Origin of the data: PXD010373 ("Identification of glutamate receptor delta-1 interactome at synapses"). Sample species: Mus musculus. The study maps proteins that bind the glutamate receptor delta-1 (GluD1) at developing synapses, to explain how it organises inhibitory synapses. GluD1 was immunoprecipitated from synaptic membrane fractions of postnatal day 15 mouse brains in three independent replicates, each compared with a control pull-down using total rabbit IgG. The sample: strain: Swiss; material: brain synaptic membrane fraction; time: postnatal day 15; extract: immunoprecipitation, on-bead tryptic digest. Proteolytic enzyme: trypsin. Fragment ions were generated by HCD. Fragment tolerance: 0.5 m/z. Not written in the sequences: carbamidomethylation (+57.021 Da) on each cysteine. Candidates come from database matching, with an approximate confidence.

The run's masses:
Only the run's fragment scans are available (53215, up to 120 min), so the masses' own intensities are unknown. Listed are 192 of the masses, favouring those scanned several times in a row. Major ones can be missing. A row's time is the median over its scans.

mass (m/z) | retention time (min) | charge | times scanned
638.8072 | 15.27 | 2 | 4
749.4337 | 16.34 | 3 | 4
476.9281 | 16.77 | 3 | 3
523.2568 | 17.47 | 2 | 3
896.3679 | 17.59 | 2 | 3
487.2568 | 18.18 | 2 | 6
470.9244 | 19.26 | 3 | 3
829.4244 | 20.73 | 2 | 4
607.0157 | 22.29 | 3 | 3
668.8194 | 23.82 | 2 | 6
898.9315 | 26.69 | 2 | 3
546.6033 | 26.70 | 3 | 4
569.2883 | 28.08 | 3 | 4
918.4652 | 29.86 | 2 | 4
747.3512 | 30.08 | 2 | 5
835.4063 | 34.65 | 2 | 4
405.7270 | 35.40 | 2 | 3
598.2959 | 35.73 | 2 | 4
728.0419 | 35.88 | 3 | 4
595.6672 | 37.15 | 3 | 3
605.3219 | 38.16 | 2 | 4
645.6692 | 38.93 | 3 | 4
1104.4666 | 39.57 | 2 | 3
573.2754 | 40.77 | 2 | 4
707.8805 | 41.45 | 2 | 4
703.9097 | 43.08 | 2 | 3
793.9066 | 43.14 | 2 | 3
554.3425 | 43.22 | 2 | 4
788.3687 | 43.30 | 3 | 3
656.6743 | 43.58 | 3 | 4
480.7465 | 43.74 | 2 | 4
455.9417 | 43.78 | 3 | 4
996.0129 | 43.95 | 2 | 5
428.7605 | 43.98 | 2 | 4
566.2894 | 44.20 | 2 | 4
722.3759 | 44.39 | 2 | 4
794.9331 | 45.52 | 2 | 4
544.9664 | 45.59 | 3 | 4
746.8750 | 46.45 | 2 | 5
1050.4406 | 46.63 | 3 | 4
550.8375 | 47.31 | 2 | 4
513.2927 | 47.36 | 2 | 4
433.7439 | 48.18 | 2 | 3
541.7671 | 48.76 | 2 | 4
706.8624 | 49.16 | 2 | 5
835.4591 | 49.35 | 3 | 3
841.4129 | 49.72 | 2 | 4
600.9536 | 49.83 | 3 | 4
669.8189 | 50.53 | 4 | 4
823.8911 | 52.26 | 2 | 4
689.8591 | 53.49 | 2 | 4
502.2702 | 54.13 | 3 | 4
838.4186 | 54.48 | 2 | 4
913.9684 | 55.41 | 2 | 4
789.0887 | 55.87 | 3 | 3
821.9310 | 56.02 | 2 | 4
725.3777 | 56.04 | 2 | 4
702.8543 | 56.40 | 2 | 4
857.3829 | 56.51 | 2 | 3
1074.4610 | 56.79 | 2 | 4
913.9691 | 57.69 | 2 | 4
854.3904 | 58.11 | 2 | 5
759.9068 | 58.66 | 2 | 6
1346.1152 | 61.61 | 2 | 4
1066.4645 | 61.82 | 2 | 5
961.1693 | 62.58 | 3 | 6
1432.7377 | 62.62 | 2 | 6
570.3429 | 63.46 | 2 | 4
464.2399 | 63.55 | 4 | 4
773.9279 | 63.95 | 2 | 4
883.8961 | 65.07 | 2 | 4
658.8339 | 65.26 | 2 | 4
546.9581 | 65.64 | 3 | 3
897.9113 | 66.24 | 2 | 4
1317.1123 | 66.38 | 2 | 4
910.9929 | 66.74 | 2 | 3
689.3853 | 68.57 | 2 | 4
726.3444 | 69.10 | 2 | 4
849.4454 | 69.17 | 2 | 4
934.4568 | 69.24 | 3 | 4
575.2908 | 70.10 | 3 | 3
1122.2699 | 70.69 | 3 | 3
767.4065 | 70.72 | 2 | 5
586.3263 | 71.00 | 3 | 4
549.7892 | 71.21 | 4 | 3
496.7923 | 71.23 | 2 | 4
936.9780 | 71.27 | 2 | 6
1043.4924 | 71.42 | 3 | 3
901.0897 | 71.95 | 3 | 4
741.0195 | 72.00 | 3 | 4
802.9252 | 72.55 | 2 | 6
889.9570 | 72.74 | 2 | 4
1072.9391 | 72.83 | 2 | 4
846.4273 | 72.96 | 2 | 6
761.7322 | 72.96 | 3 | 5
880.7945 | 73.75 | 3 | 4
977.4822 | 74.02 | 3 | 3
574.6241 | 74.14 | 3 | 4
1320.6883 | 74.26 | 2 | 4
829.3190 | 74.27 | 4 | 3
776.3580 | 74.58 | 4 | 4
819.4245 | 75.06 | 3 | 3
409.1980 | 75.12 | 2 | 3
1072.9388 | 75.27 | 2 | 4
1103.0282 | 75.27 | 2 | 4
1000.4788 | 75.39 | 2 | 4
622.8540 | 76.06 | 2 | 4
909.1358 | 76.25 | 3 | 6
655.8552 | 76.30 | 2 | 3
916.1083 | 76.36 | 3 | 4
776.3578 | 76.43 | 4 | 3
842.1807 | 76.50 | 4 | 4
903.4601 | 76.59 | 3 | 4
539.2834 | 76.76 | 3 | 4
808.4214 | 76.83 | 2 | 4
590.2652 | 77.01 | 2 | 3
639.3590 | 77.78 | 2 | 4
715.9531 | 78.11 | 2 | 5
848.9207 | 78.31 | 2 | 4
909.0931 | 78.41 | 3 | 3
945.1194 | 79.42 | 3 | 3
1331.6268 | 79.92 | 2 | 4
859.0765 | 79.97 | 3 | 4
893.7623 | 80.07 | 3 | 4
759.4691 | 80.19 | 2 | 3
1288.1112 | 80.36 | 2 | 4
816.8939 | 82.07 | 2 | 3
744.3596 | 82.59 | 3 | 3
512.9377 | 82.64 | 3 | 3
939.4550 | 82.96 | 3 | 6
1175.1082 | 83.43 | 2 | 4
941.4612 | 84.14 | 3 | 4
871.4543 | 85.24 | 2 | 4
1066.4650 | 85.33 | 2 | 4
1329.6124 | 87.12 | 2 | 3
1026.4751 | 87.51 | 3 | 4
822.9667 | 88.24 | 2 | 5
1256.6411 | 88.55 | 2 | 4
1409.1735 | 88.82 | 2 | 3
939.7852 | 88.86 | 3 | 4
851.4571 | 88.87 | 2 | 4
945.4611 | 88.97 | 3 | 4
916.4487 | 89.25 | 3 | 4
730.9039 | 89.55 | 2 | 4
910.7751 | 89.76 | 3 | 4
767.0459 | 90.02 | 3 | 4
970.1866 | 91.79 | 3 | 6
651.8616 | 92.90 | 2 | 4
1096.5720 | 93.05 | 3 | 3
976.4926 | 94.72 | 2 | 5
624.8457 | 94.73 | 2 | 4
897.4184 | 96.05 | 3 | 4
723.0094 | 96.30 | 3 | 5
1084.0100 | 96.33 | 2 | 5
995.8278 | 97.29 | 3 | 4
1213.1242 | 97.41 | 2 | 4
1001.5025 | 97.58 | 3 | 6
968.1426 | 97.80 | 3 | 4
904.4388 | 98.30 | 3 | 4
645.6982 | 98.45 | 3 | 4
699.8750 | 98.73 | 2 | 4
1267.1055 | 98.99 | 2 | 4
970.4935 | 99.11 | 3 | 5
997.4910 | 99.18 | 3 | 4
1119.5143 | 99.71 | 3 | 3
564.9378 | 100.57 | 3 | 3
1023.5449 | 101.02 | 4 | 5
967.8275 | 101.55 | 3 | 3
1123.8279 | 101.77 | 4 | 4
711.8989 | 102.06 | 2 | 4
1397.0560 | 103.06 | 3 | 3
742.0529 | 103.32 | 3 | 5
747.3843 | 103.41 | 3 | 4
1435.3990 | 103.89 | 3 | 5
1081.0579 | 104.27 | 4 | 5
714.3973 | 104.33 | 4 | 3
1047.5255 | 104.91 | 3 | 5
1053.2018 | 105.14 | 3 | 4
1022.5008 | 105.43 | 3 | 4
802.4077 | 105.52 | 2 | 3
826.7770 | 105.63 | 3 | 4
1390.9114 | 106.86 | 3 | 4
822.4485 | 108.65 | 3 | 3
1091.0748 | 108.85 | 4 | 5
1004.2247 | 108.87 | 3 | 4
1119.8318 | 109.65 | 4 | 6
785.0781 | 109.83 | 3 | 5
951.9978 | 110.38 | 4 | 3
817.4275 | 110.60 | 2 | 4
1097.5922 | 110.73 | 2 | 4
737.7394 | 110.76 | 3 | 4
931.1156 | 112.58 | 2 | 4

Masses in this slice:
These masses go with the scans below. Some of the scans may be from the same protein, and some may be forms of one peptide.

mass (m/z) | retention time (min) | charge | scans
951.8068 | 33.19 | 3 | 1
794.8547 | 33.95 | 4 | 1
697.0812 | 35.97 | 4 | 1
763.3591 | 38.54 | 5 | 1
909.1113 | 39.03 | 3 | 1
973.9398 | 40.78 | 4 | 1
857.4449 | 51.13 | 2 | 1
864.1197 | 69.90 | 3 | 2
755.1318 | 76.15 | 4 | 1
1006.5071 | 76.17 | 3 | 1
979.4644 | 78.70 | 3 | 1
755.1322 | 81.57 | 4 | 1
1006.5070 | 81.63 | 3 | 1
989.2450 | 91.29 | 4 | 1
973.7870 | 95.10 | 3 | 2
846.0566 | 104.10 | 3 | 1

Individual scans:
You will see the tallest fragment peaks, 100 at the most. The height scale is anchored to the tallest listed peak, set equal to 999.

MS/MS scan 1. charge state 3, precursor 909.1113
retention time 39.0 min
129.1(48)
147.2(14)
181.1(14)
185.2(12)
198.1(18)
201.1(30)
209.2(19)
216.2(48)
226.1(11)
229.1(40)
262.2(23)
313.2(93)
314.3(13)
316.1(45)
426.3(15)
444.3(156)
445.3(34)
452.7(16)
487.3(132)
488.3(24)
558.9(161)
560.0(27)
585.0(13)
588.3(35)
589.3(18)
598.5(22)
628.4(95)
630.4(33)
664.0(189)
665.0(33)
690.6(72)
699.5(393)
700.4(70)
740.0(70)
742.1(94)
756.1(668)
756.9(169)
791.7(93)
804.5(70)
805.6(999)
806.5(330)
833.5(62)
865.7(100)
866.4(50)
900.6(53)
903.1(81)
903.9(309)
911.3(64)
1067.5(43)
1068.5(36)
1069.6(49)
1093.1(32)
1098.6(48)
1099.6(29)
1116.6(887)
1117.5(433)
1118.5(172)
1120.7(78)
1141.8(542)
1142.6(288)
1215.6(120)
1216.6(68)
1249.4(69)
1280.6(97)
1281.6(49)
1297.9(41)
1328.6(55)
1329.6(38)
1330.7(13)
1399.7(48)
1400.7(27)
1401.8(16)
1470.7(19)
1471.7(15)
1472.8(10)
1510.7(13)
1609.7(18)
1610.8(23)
Peptide call: MPSKPGEDFEHAALVPDTSKTPQDK (confidence 0.99)
Identified fragments: 129.1: y1-H2O, 147.2: y1, 201.1: a2, 229.1: b2, 262.2: y2, 316.1: b3, 444.3: b4, 445.3: b4 isotope, 487.3: y4, 488.3: y4 isotope, 558.9: y10 2+, 588.3: y5, 589.3: y5 isotope, 628.4: b11 2+, 664.0: b12 2+, 699.5: b13 2+, 756.1: b14 2+, 804.5: y15 2+, 805.6: b15 2+, 865.7: y24 3+, 1069.6: b20 2+, 1093.1: y20 2+, 1098.6: y10-H2O, 1116.6: y10, 1117.5: y10 isotope, 1141.8: y21 2+, 1215.6: y11, 1216.6: y11 isotope, 1249.4: y23 2+, 1297.9: y24 2+, 1328.6: y12, 1329.6: y12 isotope, 1399.7: y13, 1400.7: y13 isotope, 1510.7: b14, 1609.7: b15

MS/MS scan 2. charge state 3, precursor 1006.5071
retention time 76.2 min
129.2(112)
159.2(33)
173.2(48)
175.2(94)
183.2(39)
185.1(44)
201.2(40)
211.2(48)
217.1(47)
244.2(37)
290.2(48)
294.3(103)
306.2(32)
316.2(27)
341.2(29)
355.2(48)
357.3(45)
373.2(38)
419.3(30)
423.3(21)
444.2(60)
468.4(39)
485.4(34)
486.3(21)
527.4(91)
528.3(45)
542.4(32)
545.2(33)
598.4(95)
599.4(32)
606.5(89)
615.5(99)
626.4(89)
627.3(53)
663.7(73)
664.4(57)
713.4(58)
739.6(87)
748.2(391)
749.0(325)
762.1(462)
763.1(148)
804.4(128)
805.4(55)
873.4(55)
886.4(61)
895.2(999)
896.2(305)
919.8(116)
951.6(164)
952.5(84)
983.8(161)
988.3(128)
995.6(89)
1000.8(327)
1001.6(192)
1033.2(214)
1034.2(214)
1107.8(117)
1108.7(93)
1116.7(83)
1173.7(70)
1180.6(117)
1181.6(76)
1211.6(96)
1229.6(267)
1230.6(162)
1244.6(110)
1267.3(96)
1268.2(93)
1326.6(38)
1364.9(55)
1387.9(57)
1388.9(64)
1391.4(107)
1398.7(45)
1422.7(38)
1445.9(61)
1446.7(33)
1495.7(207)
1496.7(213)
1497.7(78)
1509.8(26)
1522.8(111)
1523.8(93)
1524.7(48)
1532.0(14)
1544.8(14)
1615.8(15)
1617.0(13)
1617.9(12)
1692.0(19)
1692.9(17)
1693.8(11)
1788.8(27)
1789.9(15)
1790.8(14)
Peptide call: KDLQGMEGEKLPPVPFAQTFGTNLEDR (confidence 0.99)
Identified fragments: 175.2: y1, 244.2: b2, 290.2: y2, 357.3: b3, 419.3: y3, 485.4: b4, 542.4: b5, 615.5: b11 2+, 626.4: y11 2+, 739.6: y20 3+ or y13-H2O 2+, 748.2: y13 2+, 762.1: b14 2+, 804.4: y7, 805.4: y7 isotope, 895.2: y16 2+, 951.6: y17 2+ or y8, 983.8: b18 2+, 988.3: b9, 1000.8: precursor-H2O 3+, 1107.8: b20 2+, 1116.7: b10, 1180.6: y10, 1181.6: y10 isotope, 1211.6: b11-H2O, 1229.6: b11, 1230.6: b11 isotope, 1267.3: y23 2+, 1326.6: b12, 1364.9: b25 2+, 1387.9: y25 2+, 1398.7: y12, 1495.7: y13, 1496.7: y13 isotope, 1522.8: b14, 1523.8: b14 isotope, 1692.0: y15, 1692.9: y15 isotope, 1788.8: y16, 1789.9: y16 isotope

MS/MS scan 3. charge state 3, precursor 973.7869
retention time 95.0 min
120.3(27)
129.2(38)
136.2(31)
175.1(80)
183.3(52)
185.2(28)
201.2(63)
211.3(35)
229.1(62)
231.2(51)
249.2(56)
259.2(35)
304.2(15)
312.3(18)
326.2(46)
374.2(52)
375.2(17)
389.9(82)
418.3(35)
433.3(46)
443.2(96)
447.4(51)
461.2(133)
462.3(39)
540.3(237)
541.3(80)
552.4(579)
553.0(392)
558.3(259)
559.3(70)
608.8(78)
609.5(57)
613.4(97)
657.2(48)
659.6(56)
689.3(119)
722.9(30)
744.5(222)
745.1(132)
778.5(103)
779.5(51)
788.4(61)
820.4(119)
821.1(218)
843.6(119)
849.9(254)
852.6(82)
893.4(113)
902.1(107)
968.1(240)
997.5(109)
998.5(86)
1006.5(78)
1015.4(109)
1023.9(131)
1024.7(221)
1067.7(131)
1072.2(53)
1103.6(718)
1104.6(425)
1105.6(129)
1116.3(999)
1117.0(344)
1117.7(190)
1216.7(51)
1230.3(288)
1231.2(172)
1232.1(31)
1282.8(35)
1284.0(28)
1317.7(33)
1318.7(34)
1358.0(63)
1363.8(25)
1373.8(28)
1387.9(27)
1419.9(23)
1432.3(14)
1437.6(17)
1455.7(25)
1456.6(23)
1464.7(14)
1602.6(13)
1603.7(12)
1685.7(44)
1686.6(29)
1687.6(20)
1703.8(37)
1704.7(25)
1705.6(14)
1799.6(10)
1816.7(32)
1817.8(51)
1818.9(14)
Peptide call: (-17.03)-QFDSPMPSPFHGGSFTLPLDTMKNER (confidence 0.99)
Identified fragments: 175.1: y1, 231.2: a2, 259.2: b2, 304.2: y2, 374.2: b3, 375.2: b3 isotope, 389.9: y6 2+, 418.3: y3, 433.3: a4, 443.2: b4-H2O, 447.4: y7 2+, 461.2: b4, 462.3: b4 isotope, 540.3: b5-H2O, 552.4: y9 2+, 558.3: b5, 559.3: b5 isotope, 608.8: y10 2+, 689.3: b6, 744.5: y20 3+, 778.5: y6, 779.5: y6 isotope, 820.4: y22 3+, 843.6: b16-H2O 2+ or y23-H2O 3+, 852.6: b16 2+, 893.4: y7, 902.1: y16 2+, 968.1: precursor-H2O 3+, 1006.5: y8, 1023.9: y18 2+, 1067.7: y19 2+, 1103.6: y9, 1104.6: y9 isotope, 1116.3: y20 2+, 1117.7: b10, 1216.7: y10, 1230.3: y22 2+, 1317.7: y11, 1318.7: y11 isotope, 1455.7: b14, 1456.6: b14 isotope, 1685.7: b16-H2O, 1686.6: b16-H2O isotope, 1703.8: b16, 1704.7: b16 isotope, 1816.7: b17

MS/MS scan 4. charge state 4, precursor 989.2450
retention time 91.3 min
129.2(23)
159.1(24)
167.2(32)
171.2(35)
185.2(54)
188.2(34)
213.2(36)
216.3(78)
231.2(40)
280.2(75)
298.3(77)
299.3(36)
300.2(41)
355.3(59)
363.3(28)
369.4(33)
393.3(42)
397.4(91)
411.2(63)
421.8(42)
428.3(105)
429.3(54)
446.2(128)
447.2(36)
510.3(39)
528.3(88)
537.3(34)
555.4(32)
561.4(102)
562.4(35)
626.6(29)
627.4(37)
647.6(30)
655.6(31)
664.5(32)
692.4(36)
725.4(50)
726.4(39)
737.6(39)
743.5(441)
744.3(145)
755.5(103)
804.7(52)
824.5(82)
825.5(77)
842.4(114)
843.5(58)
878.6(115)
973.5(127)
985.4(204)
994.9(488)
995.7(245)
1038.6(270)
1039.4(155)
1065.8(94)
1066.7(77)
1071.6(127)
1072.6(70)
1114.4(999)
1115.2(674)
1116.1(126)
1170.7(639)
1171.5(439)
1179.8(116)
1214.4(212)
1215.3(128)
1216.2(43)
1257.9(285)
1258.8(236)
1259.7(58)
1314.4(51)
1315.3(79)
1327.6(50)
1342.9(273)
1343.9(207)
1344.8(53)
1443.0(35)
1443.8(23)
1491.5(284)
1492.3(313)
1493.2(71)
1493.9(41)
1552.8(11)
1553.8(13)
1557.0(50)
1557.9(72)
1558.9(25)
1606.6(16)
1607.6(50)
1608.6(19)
Peptide call: QSTEPSIVMPSIGLSAEPPAPKEPKDWFIEMPTESK (confidence 0.99)
Identified fragments: 129.2: y1-H2O, 159.1: imm. W, 188.2: a2, 300.2: b3-NH3, 363.3: y3, 411.2: y7 2+, 428.3: b4-H2O, 446.2: b4, 561.4: y5, 562.4: y5 isotope, 692.4: y6, 725.4: b7-H2O, 743.5: b7, 744.3: b7 isotope, 824.5: b8-H2O, 842.4: b8, 843.5: b8 isotope, 973.5: b9, 994.9: y27 3+, 1038.6: y28 3+, 1065.8: y18 2+, 1071.6: y29 3+, 1114.4: y19 2+, 1170.7: y32 3+, 1214.4: y21 2+, 1257.9: y22 2+, 1314.4: y23 2+, 1327.6: b13, 1342.9: y24 2+, 1443.0: y26 2+, 1491.5: y27 2+, 1557.0: y28 2+

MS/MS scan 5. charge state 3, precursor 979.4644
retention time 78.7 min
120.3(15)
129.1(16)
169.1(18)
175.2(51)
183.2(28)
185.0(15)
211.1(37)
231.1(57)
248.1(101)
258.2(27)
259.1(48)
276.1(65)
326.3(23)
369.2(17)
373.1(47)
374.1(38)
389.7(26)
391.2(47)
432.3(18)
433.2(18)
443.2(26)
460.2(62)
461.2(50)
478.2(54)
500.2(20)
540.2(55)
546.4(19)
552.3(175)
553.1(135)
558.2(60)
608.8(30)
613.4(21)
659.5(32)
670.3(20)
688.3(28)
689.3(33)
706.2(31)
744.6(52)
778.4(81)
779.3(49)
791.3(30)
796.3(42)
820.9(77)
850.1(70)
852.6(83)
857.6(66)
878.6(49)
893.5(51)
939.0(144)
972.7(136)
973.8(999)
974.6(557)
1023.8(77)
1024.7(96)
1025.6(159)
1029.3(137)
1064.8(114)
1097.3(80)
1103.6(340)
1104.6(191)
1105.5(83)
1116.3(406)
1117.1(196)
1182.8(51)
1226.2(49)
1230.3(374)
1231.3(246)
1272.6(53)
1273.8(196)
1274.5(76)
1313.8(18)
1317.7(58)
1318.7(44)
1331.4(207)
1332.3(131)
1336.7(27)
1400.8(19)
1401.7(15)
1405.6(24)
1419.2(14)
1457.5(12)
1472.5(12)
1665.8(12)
Against scan 3, the neutral mass is about 17.03 Da heavier. The peaks in common include that scan's y7, y9, y9 2+, y10 2+, y11, y20 2+, y20 3+ and y22 2+. Shifted by that mass: scan 3's b2 to 276.1, b3 to 391.2, b4 to 478.2, b6 to 706.2, b14 to 1472.5.
Peptide call: QFDSPMPSPFHGGSFTLPLDTMKNER (confidence 0.99)
Identified fragments: 175.2: y1, 248.1: a2, 258.2: b2-H2O, 259.1: b2-NH3, 276.1: b2, 373.1: b3-H2O, 389.7: y6 2+, 391.2: b3, 460.2: b4-H2O, 478.2: b4, 552.3: y9 2+, 558.2: b5-NH3, 608.8: y10 2+, 688.3: b6-H2O, 689.3: b6-NH3, 706.2: b6, 744.6: y20 3+, 778.4: y6, 779.3: y6 isotope, 893.5: y7, 973.8: precursor-H2O 3+, 1103.6: y9, 1104.6: y9 isotope, 1116.3: y20 2+, 1230.3: y22 2+, 1273.8: y23 2+, 1317.7: y11, 1318.7: y11 isotope, 1331.4: y24 2+, 1472.5: b14, 1665.8: y15

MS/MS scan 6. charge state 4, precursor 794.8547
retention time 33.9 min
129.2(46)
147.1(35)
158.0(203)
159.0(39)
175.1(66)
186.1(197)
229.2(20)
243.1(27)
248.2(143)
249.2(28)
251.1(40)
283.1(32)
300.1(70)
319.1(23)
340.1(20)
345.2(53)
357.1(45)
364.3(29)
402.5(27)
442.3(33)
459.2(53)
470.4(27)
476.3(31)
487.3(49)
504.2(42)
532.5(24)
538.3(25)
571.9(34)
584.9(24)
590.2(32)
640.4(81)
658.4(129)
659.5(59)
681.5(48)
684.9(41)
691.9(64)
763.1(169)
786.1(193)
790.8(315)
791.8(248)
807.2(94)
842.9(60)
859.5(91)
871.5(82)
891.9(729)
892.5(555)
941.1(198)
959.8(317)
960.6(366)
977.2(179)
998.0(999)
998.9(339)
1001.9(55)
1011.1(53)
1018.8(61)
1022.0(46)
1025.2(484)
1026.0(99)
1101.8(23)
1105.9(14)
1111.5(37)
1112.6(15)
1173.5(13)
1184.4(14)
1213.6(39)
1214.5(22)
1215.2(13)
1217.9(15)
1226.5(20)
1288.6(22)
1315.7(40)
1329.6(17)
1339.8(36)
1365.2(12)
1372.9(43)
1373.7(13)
Peptide call: NANGFPYREEEEGAFGEHRSQGTYSDTK (confidence 0.90)
Identified fragments: 129.2: y1-H2O, 147.1: y1, 158.0: a2, 186.1: b2, 248.2: y2, 283.1: b3-NH3, 300.1: b3, 340.1: b4-NH3, 345.2: y3-H2O, 357.1: b4, 487.3: b5-NH3, 504.2: b5, 571.9: y10 2+, 640.4: y11 2+, 807.2: y14 2+, 859.5: y22 3+, 891.9: y23 3+, 941.1: y24 3+ or b17-NH3 2+, 959.8: y25 3+, 977.2: b26 3+, 998.0: y26 3+, 1288.6: y22 2+

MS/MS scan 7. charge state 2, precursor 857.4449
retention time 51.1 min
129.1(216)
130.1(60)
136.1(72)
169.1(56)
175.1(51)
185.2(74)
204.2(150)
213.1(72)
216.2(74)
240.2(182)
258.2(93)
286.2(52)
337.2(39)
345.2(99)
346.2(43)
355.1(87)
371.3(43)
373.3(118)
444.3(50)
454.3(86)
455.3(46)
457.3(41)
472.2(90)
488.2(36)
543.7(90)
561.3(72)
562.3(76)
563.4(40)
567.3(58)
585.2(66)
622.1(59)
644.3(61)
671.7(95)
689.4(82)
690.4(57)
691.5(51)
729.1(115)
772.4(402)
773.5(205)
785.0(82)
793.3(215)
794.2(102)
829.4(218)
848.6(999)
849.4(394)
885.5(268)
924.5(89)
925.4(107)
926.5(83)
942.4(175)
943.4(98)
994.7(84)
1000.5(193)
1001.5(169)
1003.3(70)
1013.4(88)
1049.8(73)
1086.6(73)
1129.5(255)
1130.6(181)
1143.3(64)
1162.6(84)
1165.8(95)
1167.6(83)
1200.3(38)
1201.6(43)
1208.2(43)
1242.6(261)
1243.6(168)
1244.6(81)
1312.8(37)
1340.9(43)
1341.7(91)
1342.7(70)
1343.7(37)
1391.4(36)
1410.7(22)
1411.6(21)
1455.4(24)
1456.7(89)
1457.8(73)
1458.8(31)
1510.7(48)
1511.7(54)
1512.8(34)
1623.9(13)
Peptide call: EKDVLEDIPRWEGK (confidence 0.99)
Identified fragments: 129.1: y1-H2O, 204.2: y2, 240.2: b2-H2O, 258.2: b2, 345.2: a3, 355.1: b3-H2O, 373.3: b3, 444.3: a4, 454.3: b4-H2O, 472.2: b4, 567.3: b5-H2O, 585.2: b5, 622.1: y10 2+, 671.7: y11 2+, 729.1: y12 2+, 772.4: y6, 773.5: y6 isotope, 829.4: b7, 848.6: precursor-H2O 2+, 885.5: y7, 924.5: b8-H2O, 925.4: b8-NH3, 942.4: b8, 943.4: b8 isotope, 1000.5: y8, 1129.5: y9, 1130.6: y9 isotope, 1167.6: a10, 1242.6: y10, 1243.6: y10 isotope, 1341.7: y11, 1342.7: y11 isotope, 1456.7: y12, 1457.8: y12 isotope, 1510.7: b12, 1511.7: b12 isotope

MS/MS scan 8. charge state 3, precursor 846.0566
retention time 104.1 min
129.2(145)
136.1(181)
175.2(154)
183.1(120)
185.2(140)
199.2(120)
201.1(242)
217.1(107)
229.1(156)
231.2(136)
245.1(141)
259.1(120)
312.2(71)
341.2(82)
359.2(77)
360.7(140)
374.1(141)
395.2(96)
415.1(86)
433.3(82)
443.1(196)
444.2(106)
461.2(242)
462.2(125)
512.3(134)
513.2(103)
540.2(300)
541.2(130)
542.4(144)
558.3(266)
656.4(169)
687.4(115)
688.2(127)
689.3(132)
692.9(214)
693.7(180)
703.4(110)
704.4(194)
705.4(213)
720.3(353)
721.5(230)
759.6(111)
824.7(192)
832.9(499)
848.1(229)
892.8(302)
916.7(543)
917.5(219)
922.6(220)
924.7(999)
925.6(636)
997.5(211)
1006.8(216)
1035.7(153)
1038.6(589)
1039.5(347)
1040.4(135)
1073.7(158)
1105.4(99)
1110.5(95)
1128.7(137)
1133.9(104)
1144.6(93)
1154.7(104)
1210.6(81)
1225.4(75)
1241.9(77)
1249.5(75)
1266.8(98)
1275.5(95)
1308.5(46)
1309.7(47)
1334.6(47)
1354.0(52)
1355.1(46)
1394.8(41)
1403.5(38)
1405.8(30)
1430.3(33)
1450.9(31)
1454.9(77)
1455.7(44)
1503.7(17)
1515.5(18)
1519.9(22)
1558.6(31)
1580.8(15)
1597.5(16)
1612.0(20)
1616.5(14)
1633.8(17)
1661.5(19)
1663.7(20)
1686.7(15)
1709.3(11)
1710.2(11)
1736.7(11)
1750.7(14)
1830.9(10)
Relative to scan 3, this peptide measures about 383.19 Da lighter. Shared peaks include scan 3's b2, b3, b4, b5 and b6. Moved by the same mass, divided by the ion's charge: scan 3's y6 to 395.2 (y3 here), y9 to 720.3 (y6 here), y9 2+ to 360.7 (y6 2+ here), y20 2+ to 924.7 (y17 2+ here), y22 2+ to 1038.6 (y19 2+ here).
Peptide call: (-17.03)-QFDSPMPSPFHGGSFTLPLDTM(+15.99)K (confidence 0.99)
Identified fragments: 129.2: y1-H2O, 231.2: a2 or b4 2+, 259.1: b2, 312.2: y5 2+, 360.7: y6 2+, 374.1: b3, 395.2: y3, 433.3: a4, 443.1: b4-H2O, 461.2: b4, 540.2: b5-H2O, 541.2: b5-H2O isotope, 558.3: b5, 656.4: b12 2+, 689.3: b6, 692.9: y19 3+, 703.4: y6-NH3, 720.3: y6, 832.9: y15 2+, 924.7: y17 2+, 1038.6: y19 2+, 1663.7: y15, 1750.7: y16

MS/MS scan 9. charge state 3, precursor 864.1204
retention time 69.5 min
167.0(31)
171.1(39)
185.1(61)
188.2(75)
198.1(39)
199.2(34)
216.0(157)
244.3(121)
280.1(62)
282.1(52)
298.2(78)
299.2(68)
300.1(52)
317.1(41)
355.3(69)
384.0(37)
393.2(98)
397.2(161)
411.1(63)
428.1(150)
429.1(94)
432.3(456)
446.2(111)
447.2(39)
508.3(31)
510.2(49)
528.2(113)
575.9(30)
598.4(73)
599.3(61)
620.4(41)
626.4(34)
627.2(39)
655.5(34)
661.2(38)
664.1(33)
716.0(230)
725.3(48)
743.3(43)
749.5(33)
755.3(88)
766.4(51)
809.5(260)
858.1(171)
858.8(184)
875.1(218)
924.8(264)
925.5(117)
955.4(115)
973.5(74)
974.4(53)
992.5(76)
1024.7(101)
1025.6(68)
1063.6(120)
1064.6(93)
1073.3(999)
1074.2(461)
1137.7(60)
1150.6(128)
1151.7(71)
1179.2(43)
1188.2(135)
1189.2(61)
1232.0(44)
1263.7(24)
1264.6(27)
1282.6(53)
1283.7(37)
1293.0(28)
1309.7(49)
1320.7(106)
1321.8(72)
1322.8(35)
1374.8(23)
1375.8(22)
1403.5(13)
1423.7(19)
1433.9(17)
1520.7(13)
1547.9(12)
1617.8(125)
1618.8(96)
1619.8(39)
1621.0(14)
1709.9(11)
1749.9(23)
Against scan 4, the neutral mass is about 1363.61 Da lighter. Recurring here: scan 4's b4, b7 and b9. Shifted by that mass, divided by the ion's charge: scan 4's y19 2+ to 432.3 (y8 2+ here), y22 2+ to 575.9 (y11 2+ here), y27 2+ to 809.5 (y16 2+ here), y28 2+ to 875.1 (y17 2+ here), y32 3+ to 716.0 (y21 3+ here).
Peptide call: QSTEPSIVMPSIGLSAEPPAPKEPK (confidence 0.99)
Identified fragments: 188.2: a2, 198.1: b2-H2O, 216.0: b2, 244.3: y2, 317.1: b3, 355.3: y3-H2O, 428.1: b4-H2O, 432.3: y8 2+, 446.2: b4, 447.2: b4 isotope, 575.9: y11 2+, 598.4: y5, 655.5: b13-H2O 2+, 716.0: y21 3+, 725.3: b7-H2O, 743.3: b7, 749.5: y7-NH3, 755.3: b15-H2O 2+, 766.4: y7, 809.5: y16 2+, 858.1: precursor-H2O 3+, 875.1: y17 2+, 924.8: y18 2+, 955.4: b9-H2O, 973.5: b9, 974.4: b9 isotope, 992.5: y9, 1024.7: y20 2+, 1063.6: y10, 1064.6: y10 isotope, 1073.3: y21 2+, 1137.7: y22 2+, 1150.6: y11, 1151.7: y11 isotope, 1179.2: y23-H2O 2+, 1188.2: y23 2+, 1263.7: y12, 1309.7: b13-H2O, 1320.7: y13, 1321.8: y13 isotope, 1423.7: b14-NH3, 1433.9: y14, 1520.7: y15, 1617.8: y16, 1618.8: y16 isotope, 1709.9: b17-H2O

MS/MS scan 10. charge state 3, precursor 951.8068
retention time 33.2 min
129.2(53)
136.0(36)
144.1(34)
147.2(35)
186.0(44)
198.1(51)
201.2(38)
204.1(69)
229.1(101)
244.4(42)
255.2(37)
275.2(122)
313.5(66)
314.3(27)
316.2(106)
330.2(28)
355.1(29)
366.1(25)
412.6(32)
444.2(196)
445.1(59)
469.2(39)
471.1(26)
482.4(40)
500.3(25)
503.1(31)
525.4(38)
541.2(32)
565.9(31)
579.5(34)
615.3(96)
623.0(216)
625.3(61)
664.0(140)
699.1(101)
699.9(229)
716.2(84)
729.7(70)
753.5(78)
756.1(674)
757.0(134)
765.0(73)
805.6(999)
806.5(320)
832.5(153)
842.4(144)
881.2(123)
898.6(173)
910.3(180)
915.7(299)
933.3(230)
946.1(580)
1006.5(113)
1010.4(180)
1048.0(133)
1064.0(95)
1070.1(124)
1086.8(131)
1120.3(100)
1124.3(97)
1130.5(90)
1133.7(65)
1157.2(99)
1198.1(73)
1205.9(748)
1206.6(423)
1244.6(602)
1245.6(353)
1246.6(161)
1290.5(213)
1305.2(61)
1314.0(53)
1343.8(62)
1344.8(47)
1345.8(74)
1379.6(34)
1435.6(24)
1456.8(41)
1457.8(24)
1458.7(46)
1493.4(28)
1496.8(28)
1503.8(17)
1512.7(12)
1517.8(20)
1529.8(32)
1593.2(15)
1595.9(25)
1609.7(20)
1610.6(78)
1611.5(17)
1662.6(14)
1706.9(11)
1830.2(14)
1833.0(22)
Compared with scan 1, the neutral mass is about 128.09 Da heavier. Shared peaks include scan 1's b2, b3, b4, b12 2+, b14 2+, b15, b15 2+ and y1. Moved by the same mass, divided by the ion's charge: that scan's y4 to 615.3 (y5 here), y5 to 716.2 (y6 here), y10 to 1244.6 (y11 here), y10 2+ to 623.0 (y11 2+ here), y11 to 1343.8 (y12 here).
Peptide call: MPSKPGEDFEHAALVPDTSKTPQDKK (confidence 0.99)
Identified fragments: 147.2: y1, 201.2: a2, 229.1: b2, 275.2: y2, 316.2: b3, 444.2: b4, 445.1: b4 isotope, 500.3: y4-H2O, 541.2: b5, 579.5: y16 3+, 615.3: y5, 623.0: y11 2+, 664.0: b12 2+, 716.2: y6, 756.1: b14 2+, 805.6: b15 2+, 842.4: b8, 933.3: y17 2+, 946.1: precursor-H2O 3+, 1006.5: y18 2+, 1064.0: y19 2+, 1130.5: y10-NH3, 1157.2: y21 2+, 1205.9: y22 2+, 1244.6: y11, 1245.6: y11 isotope, 1290.5: b24 2+, 1343.8: y12, 1344.8: y12 isotope, 1379.6: b13-H2O, 1456.8: y13, 1457.8: y13 isotope, 1609.7: b15, 1706.9: b16

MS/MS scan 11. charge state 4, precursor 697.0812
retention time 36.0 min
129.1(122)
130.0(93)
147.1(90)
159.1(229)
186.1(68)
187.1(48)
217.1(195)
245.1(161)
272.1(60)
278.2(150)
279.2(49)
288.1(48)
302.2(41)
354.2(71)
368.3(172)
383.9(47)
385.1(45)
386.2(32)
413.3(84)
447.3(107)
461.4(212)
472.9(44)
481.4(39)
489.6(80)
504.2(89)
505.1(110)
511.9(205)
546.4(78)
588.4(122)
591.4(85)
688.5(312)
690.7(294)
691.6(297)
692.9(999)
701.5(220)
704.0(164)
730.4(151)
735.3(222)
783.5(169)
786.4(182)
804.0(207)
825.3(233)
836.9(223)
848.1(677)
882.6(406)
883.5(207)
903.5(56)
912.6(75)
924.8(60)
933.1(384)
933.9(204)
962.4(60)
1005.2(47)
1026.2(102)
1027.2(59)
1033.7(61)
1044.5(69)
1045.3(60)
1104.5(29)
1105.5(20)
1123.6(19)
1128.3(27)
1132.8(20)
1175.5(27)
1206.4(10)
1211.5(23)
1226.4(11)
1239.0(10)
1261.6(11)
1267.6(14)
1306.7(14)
Peptide call: DEGKAPHWTSASLTEAAAHPHSPEMK (confidence 0.99)
Identified fragments: 129.1: y1-H2O, 147.1: y1, 159.1: imm. W, 217.1: a2, 245.1: b2, 278.2: y2, 302.2: b3, 368.3: b7 2+, 413.3: y7 2+ or b4-NH3, 461.4: b8 2+, 504.2: y4, 511.9: b9 2+, 588.4: y11 2+, 591.4: y5, 690.7: b13 2+, 692.9: precursor-H2O 4+, 730.4: y20 3+, 735.3: b7, 786.4: y22 3+, 825.3: y7, 836.9: b24 3+, 848.1: y24 3+, 882.6: y17 2+, 912.6: b18 2+, 933.1: y18 2+, 962.4: y8, 1026.2: y19 2+, 1104.5: y10, 1105.5: y10 isotope, 1175.5: y11, 1267.6: b12

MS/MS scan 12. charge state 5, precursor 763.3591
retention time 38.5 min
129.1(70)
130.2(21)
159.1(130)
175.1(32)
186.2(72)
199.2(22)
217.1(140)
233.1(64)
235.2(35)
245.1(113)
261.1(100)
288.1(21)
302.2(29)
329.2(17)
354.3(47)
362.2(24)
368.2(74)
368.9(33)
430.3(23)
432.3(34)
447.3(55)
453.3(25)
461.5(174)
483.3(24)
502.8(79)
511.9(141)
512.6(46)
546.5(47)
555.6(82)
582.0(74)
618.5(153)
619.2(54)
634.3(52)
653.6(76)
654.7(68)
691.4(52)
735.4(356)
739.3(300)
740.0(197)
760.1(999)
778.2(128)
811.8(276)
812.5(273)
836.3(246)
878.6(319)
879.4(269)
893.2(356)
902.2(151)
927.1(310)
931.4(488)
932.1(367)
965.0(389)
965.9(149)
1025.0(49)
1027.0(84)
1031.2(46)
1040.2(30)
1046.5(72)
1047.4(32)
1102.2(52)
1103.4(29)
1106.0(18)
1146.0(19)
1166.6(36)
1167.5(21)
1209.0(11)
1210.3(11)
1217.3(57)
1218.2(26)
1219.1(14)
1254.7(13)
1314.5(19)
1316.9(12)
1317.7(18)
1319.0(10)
Relative to scan 11, this peptide measures about 1027.46 Da heavier. Shared peaks include that scan's b2, b3, b7, b7 2+, b8 2+ and b9 2+. Shifted by that mass, divided by the ion's charge: that scan's y11 2+ to 1102.2 (y22 2+ here).
Peptide call: DEGKAPHWTSASLTEAAAHPHSPEMKDQGGAGEGLSR (confidence 0.99)
Identified fragments: 159.1: imm. W, 175.1: y1, 217.1: a2, 245.1: b2, 302.2: b3, 368.2: b7 2+, 430.3: b4, 432.3: y4, 461.5: b8 2+, 483.3: b5-H2O, 511.9: b9 2+, 555.6: b10 2+, 618.5: y6, 634.3: b12 2+, 735.4: b7, 760.1: precursor-H2O 5+, 778.2: y23 3+, 811.8: y24 3+, 878.6: y26 3+ or y17 2+, 902.2: y27 3+, 927.1: y18 2+, 931.4: y10, 965.0: y29 3+, 1027.0: y30 3+, 1031.2: y20 2+, 1046.5: y11, 1047.4: y11 isotope, 1102.2: y22 2+, 1166.6: y23 2+, 1217.3: y24 2+

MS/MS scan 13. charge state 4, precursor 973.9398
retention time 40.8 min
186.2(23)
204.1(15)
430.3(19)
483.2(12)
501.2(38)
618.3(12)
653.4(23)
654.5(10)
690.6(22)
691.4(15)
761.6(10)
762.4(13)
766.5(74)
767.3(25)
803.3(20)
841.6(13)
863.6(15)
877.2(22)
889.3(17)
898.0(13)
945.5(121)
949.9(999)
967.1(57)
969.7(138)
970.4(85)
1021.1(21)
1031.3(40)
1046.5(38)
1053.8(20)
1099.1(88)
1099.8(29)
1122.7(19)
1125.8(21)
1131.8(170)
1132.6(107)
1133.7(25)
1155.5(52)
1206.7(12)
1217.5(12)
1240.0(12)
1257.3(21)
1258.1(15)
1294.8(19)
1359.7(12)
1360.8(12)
Compared with scan 12, this peptide measures about 79.97 Da heavier. The peaks in common include that scan's y11. Moved by the same mass, divided by the ion's charge: scan 12's y18 2+ to 967.1, y24 2+ to 1257.3, y30 3+ to 1053.8.
Peptide call: DEGKAPHWTSASLTEAAAHPHS(+79.97)PEMKDQGGAGEGLSR (confidence 0.70) or another sequence or form (confidence 0.30)
Identified fragments: 501.2: b5, 653.4: y13 2+, 766.5: y15 2+, 877.2: b17 2+, 949.9: precursor-H3PO4 4+, 967.1: y18 2+, 969.7: precursor-H2O 4+, 1046.5: y11, 1053.8: y30 3+, 1099.1: y32-H3PO4 3+ or y31 3+, 1131.8: y32 3+, 1155.5: y33 3+, 1257.3: y24 2+

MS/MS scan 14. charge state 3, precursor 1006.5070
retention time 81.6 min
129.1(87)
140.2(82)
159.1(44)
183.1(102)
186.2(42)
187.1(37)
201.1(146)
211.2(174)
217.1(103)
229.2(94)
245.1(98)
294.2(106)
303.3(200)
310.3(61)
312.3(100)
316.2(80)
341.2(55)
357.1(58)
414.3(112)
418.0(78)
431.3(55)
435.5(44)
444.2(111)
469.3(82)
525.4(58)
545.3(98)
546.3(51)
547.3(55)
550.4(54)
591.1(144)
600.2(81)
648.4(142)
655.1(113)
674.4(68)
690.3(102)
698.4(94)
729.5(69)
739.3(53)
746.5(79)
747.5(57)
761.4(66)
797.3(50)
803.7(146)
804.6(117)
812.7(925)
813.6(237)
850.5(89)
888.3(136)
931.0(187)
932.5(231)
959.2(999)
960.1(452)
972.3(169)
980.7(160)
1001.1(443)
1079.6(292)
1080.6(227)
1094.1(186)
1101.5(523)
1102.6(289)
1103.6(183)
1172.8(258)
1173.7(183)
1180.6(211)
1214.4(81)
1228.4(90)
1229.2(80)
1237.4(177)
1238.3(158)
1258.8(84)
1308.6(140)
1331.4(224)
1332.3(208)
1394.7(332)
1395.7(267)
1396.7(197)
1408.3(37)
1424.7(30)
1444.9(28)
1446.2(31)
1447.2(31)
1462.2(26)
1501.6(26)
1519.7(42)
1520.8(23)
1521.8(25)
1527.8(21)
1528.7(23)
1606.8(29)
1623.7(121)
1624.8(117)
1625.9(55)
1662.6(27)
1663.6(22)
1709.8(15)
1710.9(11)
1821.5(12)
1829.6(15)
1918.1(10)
Peptide call: DLQGMEGEKLPPVPFAQTFGTNLEDRK (confidence 0.99)
Identified fragments: 129.1: y1-H2O, 201.1: a2, 211.2: b2-H2O, 229.2: b2, 303.3: y2, 357.1: b3, 414.3: b4, 545.3: b5, 547.3: y4, 648.4: b12 2+, 655.1: y11 2+, 674.4: b6, 690.3: y12 2+, 746.5: b14 2+, 803.7: y14-H2O 2+, 812.7: y14 2+, 932.5: y8, 959.2: y17 2+, 1079.6: y9, 1080.6: y9 isotope, 1101.5: b10, 1102.6: b10 isotope, 1172.8: y21 2+, 1180.6: y10, 1237.4: y22 2+, 1308.6: y11, 1331.4: y24 2+, 1394.7: b13, 1395.7: b13 isotope, 1606.8: y14-NH3, 1623.7: y14, 1624.8: y14 isotope, 1709.8: b16, 1710.9: b16 isotope

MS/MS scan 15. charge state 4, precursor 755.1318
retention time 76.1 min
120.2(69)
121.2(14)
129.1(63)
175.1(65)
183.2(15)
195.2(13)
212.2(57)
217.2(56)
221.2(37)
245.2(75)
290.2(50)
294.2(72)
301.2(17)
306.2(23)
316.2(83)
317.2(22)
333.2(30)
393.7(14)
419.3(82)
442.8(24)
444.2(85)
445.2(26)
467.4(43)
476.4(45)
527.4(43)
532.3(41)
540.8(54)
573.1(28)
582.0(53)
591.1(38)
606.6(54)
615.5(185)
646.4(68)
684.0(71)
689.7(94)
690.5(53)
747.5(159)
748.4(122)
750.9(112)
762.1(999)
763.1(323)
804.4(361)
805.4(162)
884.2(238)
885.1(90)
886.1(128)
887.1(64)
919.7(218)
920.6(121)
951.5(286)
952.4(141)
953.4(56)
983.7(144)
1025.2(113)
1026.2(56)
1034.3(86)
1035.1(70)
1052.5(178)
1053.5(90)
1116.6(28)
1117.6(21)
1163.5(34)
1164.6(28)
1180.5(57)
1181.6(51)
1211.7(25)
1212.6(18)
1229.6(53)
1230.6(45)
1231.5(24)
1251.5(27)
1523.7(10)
Same neutral mass as scan 2, in a different charge state and at about the same time. Shared peaks include that scan's b11 2+, b14 2+, b18 2+, y1, y2, y3, y7 and y10.
Peptide call: KDLQGMEGEKLPPVPFAQTFGTNLEDR (confidence 0.99)
Identified fragments: 120.2: imm. F, 175.1: y1, 290.2: y2, 419.3: y3, 476.4: y8 2+, 532.3: y4, 615.5: b11 2+, 646.4: y5, 689.7: b19 3+, 747.5: y6, 750.9: precursor-H2O 4+, 762.1: b14 2+, 804.4: y7, 805.4: y7 isotope, 884.2: b16 2+, 886.1: y16-H2O 2+, 919.7: b17 2+, 951.5: y8, 952.4: y8 isotope, 983.7: b18 2+, 1025.2: b19-H2O 2+, 1034.3: b19 2+, 1052.5: y9, 1053.5: y9 isotope, 1116.6: b10, 1117.6: b10 isotope, 1163.5: y10-NH3, 1164.6: y10-NH3 isotope, 1180.5: y10, 1181.6: y10 isotope, 1211.7: b11-H2O, 1229.6: b11, 1230.6: b11 isotope, 1251.5: y11

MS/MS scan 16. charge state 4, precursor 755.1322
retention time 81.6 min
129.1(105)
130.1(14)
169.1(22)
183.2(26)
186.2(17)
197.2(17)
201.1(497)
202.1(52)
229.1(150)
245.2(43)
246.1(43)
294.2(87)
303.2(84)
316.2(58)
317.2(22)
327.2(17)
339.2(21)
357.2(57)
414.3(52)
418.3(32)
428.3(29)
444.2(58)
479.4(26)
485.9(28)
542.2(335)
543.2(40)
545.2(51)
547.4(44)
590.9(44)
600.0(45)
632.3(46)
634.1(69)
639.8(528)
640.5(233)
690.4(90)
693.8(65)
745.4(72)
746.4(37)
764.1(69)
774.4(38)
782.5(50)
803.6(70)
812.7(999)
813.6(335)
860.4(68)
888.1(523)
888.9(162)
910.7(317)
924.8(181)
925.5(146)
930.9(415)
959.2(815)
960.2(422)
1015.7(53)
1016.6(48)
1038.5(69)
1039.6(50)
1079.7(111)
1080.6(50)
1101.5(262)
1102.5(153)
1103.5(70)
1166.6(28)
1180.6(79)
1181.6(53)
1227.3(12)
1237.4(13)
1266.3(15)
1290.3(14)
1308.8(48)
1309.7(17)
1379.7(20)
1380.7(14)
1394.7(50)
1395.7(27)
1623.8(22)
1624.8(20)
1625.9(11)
Same neutral mass as scan 14, at another charge and at about the same time. The peaks in common include that scan's b10, b13, y2, y4, y12 2+, y14, y14 2+ and y17 2+.
Peptide call: DLQGMEGEKLPPVPFAQTFGTNLEDRK (confidence 0.99)
Identified fragments: 129.1: y1-H2O, 201.1: a2, 229.1: b2, 303.2: y2, 339.2: b3-H2O, 357.2: b3, 414.3: b4, 418.3: y3, 542.2: y14 3+, 545.2: b5, 547.4: y4, 600.0: b11 2+, 639.8: y17 3+, 690.4: y12 2+, 764.1: y13 2+, 774.4: y6, 812.7: y14 2+, 860.4: b8, 888.1: y24 3+, 910.7: y16 2+, 924.8: y25-H2O 3+ or y25-NH3 3+, 930.9: y25 3+, 959.2: y17 2+, 1015.7: y18 2+, 1079.7: y19 2+ or y9, 1101.5: b10, 1102.5: b10 isotope, 1379.7: y12, 1380.7: y12 isotope, 1394.7: b13, 1395.7: b13 isotope, 1623.8: y14, 1624.8: y14 isotope

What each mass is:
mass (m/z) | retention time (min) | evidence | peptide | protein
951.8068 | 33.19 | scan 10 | MPSKPGEDFEHAALVPDTSKTPQDKK | Map2
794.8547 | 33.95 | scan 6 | NANGFPYREEEEGAFGEHRSQGTYSDTK | Map2
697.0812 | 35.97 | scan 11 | DEGKAPHWTSASLTEAAAHPHSPEMK | Map2
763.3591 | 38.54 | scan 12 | DEGKAPHWTSASLTEAAAHPHSPEMKDQGGAGEGLSR | Map2
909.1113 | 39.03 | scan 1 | MPSKPGEDFEHAALVPDTSKTPQDK | Map2
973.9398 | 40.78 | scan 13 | DEGKAPHWTSASLTEAAAHPHS(+79.97)PEMKDQGGAGEGLSR (uncertain) | Map2, if the peptide is right
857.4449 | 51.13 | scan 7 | EKDVLEDIPRWEGK | Map2
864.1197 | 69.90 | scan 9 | QSTEPSIVMPSIGLSAEPPAPKEPK | Map2
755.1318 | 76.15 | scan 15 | KDLQGMEGEKLPPVPFAQTFGTNLEDR | Map2
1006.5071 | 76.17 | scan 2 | KDLQGMEGEKLPPVPFAQTFGTNLEDR | Map2
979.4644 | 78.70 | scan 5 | QFDSPMPSPFHGGSFTLPLDTMKNER | Map2
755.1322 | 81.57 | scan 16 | DLQGMEGEKLPPVPFAQTFGTNLEDRK | Map2
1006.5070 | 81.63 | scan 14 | DLQGMEGEKLPPVPFAQTFGTNLEDRK | Map2
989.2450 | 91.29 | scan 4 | QSTEPSIVMPSIGLSAEPPAPKEPKDWFIEMPTESK | Map2
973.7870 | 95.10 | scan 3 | (-17.03)-QFDSPMPSPFHGGSFTLPLDTMKNER | Map2
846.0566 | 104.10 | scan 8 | (-17.03)-QFDSPMPSPFHGGSFTLPLDTM(+15.99)K | Map2

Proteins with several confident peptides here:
- Scans 1, 2, 3, 4, 5, 6, 7, 8, 9, 10, 11, 12, 14, 15 and 16: 12 peptides of Microtubule-associated protein 2 (Map2, P20357). These scans cover residues 7-71, 184-272 and 292-331 of its 1828 residues. Scan 13 may belong here too.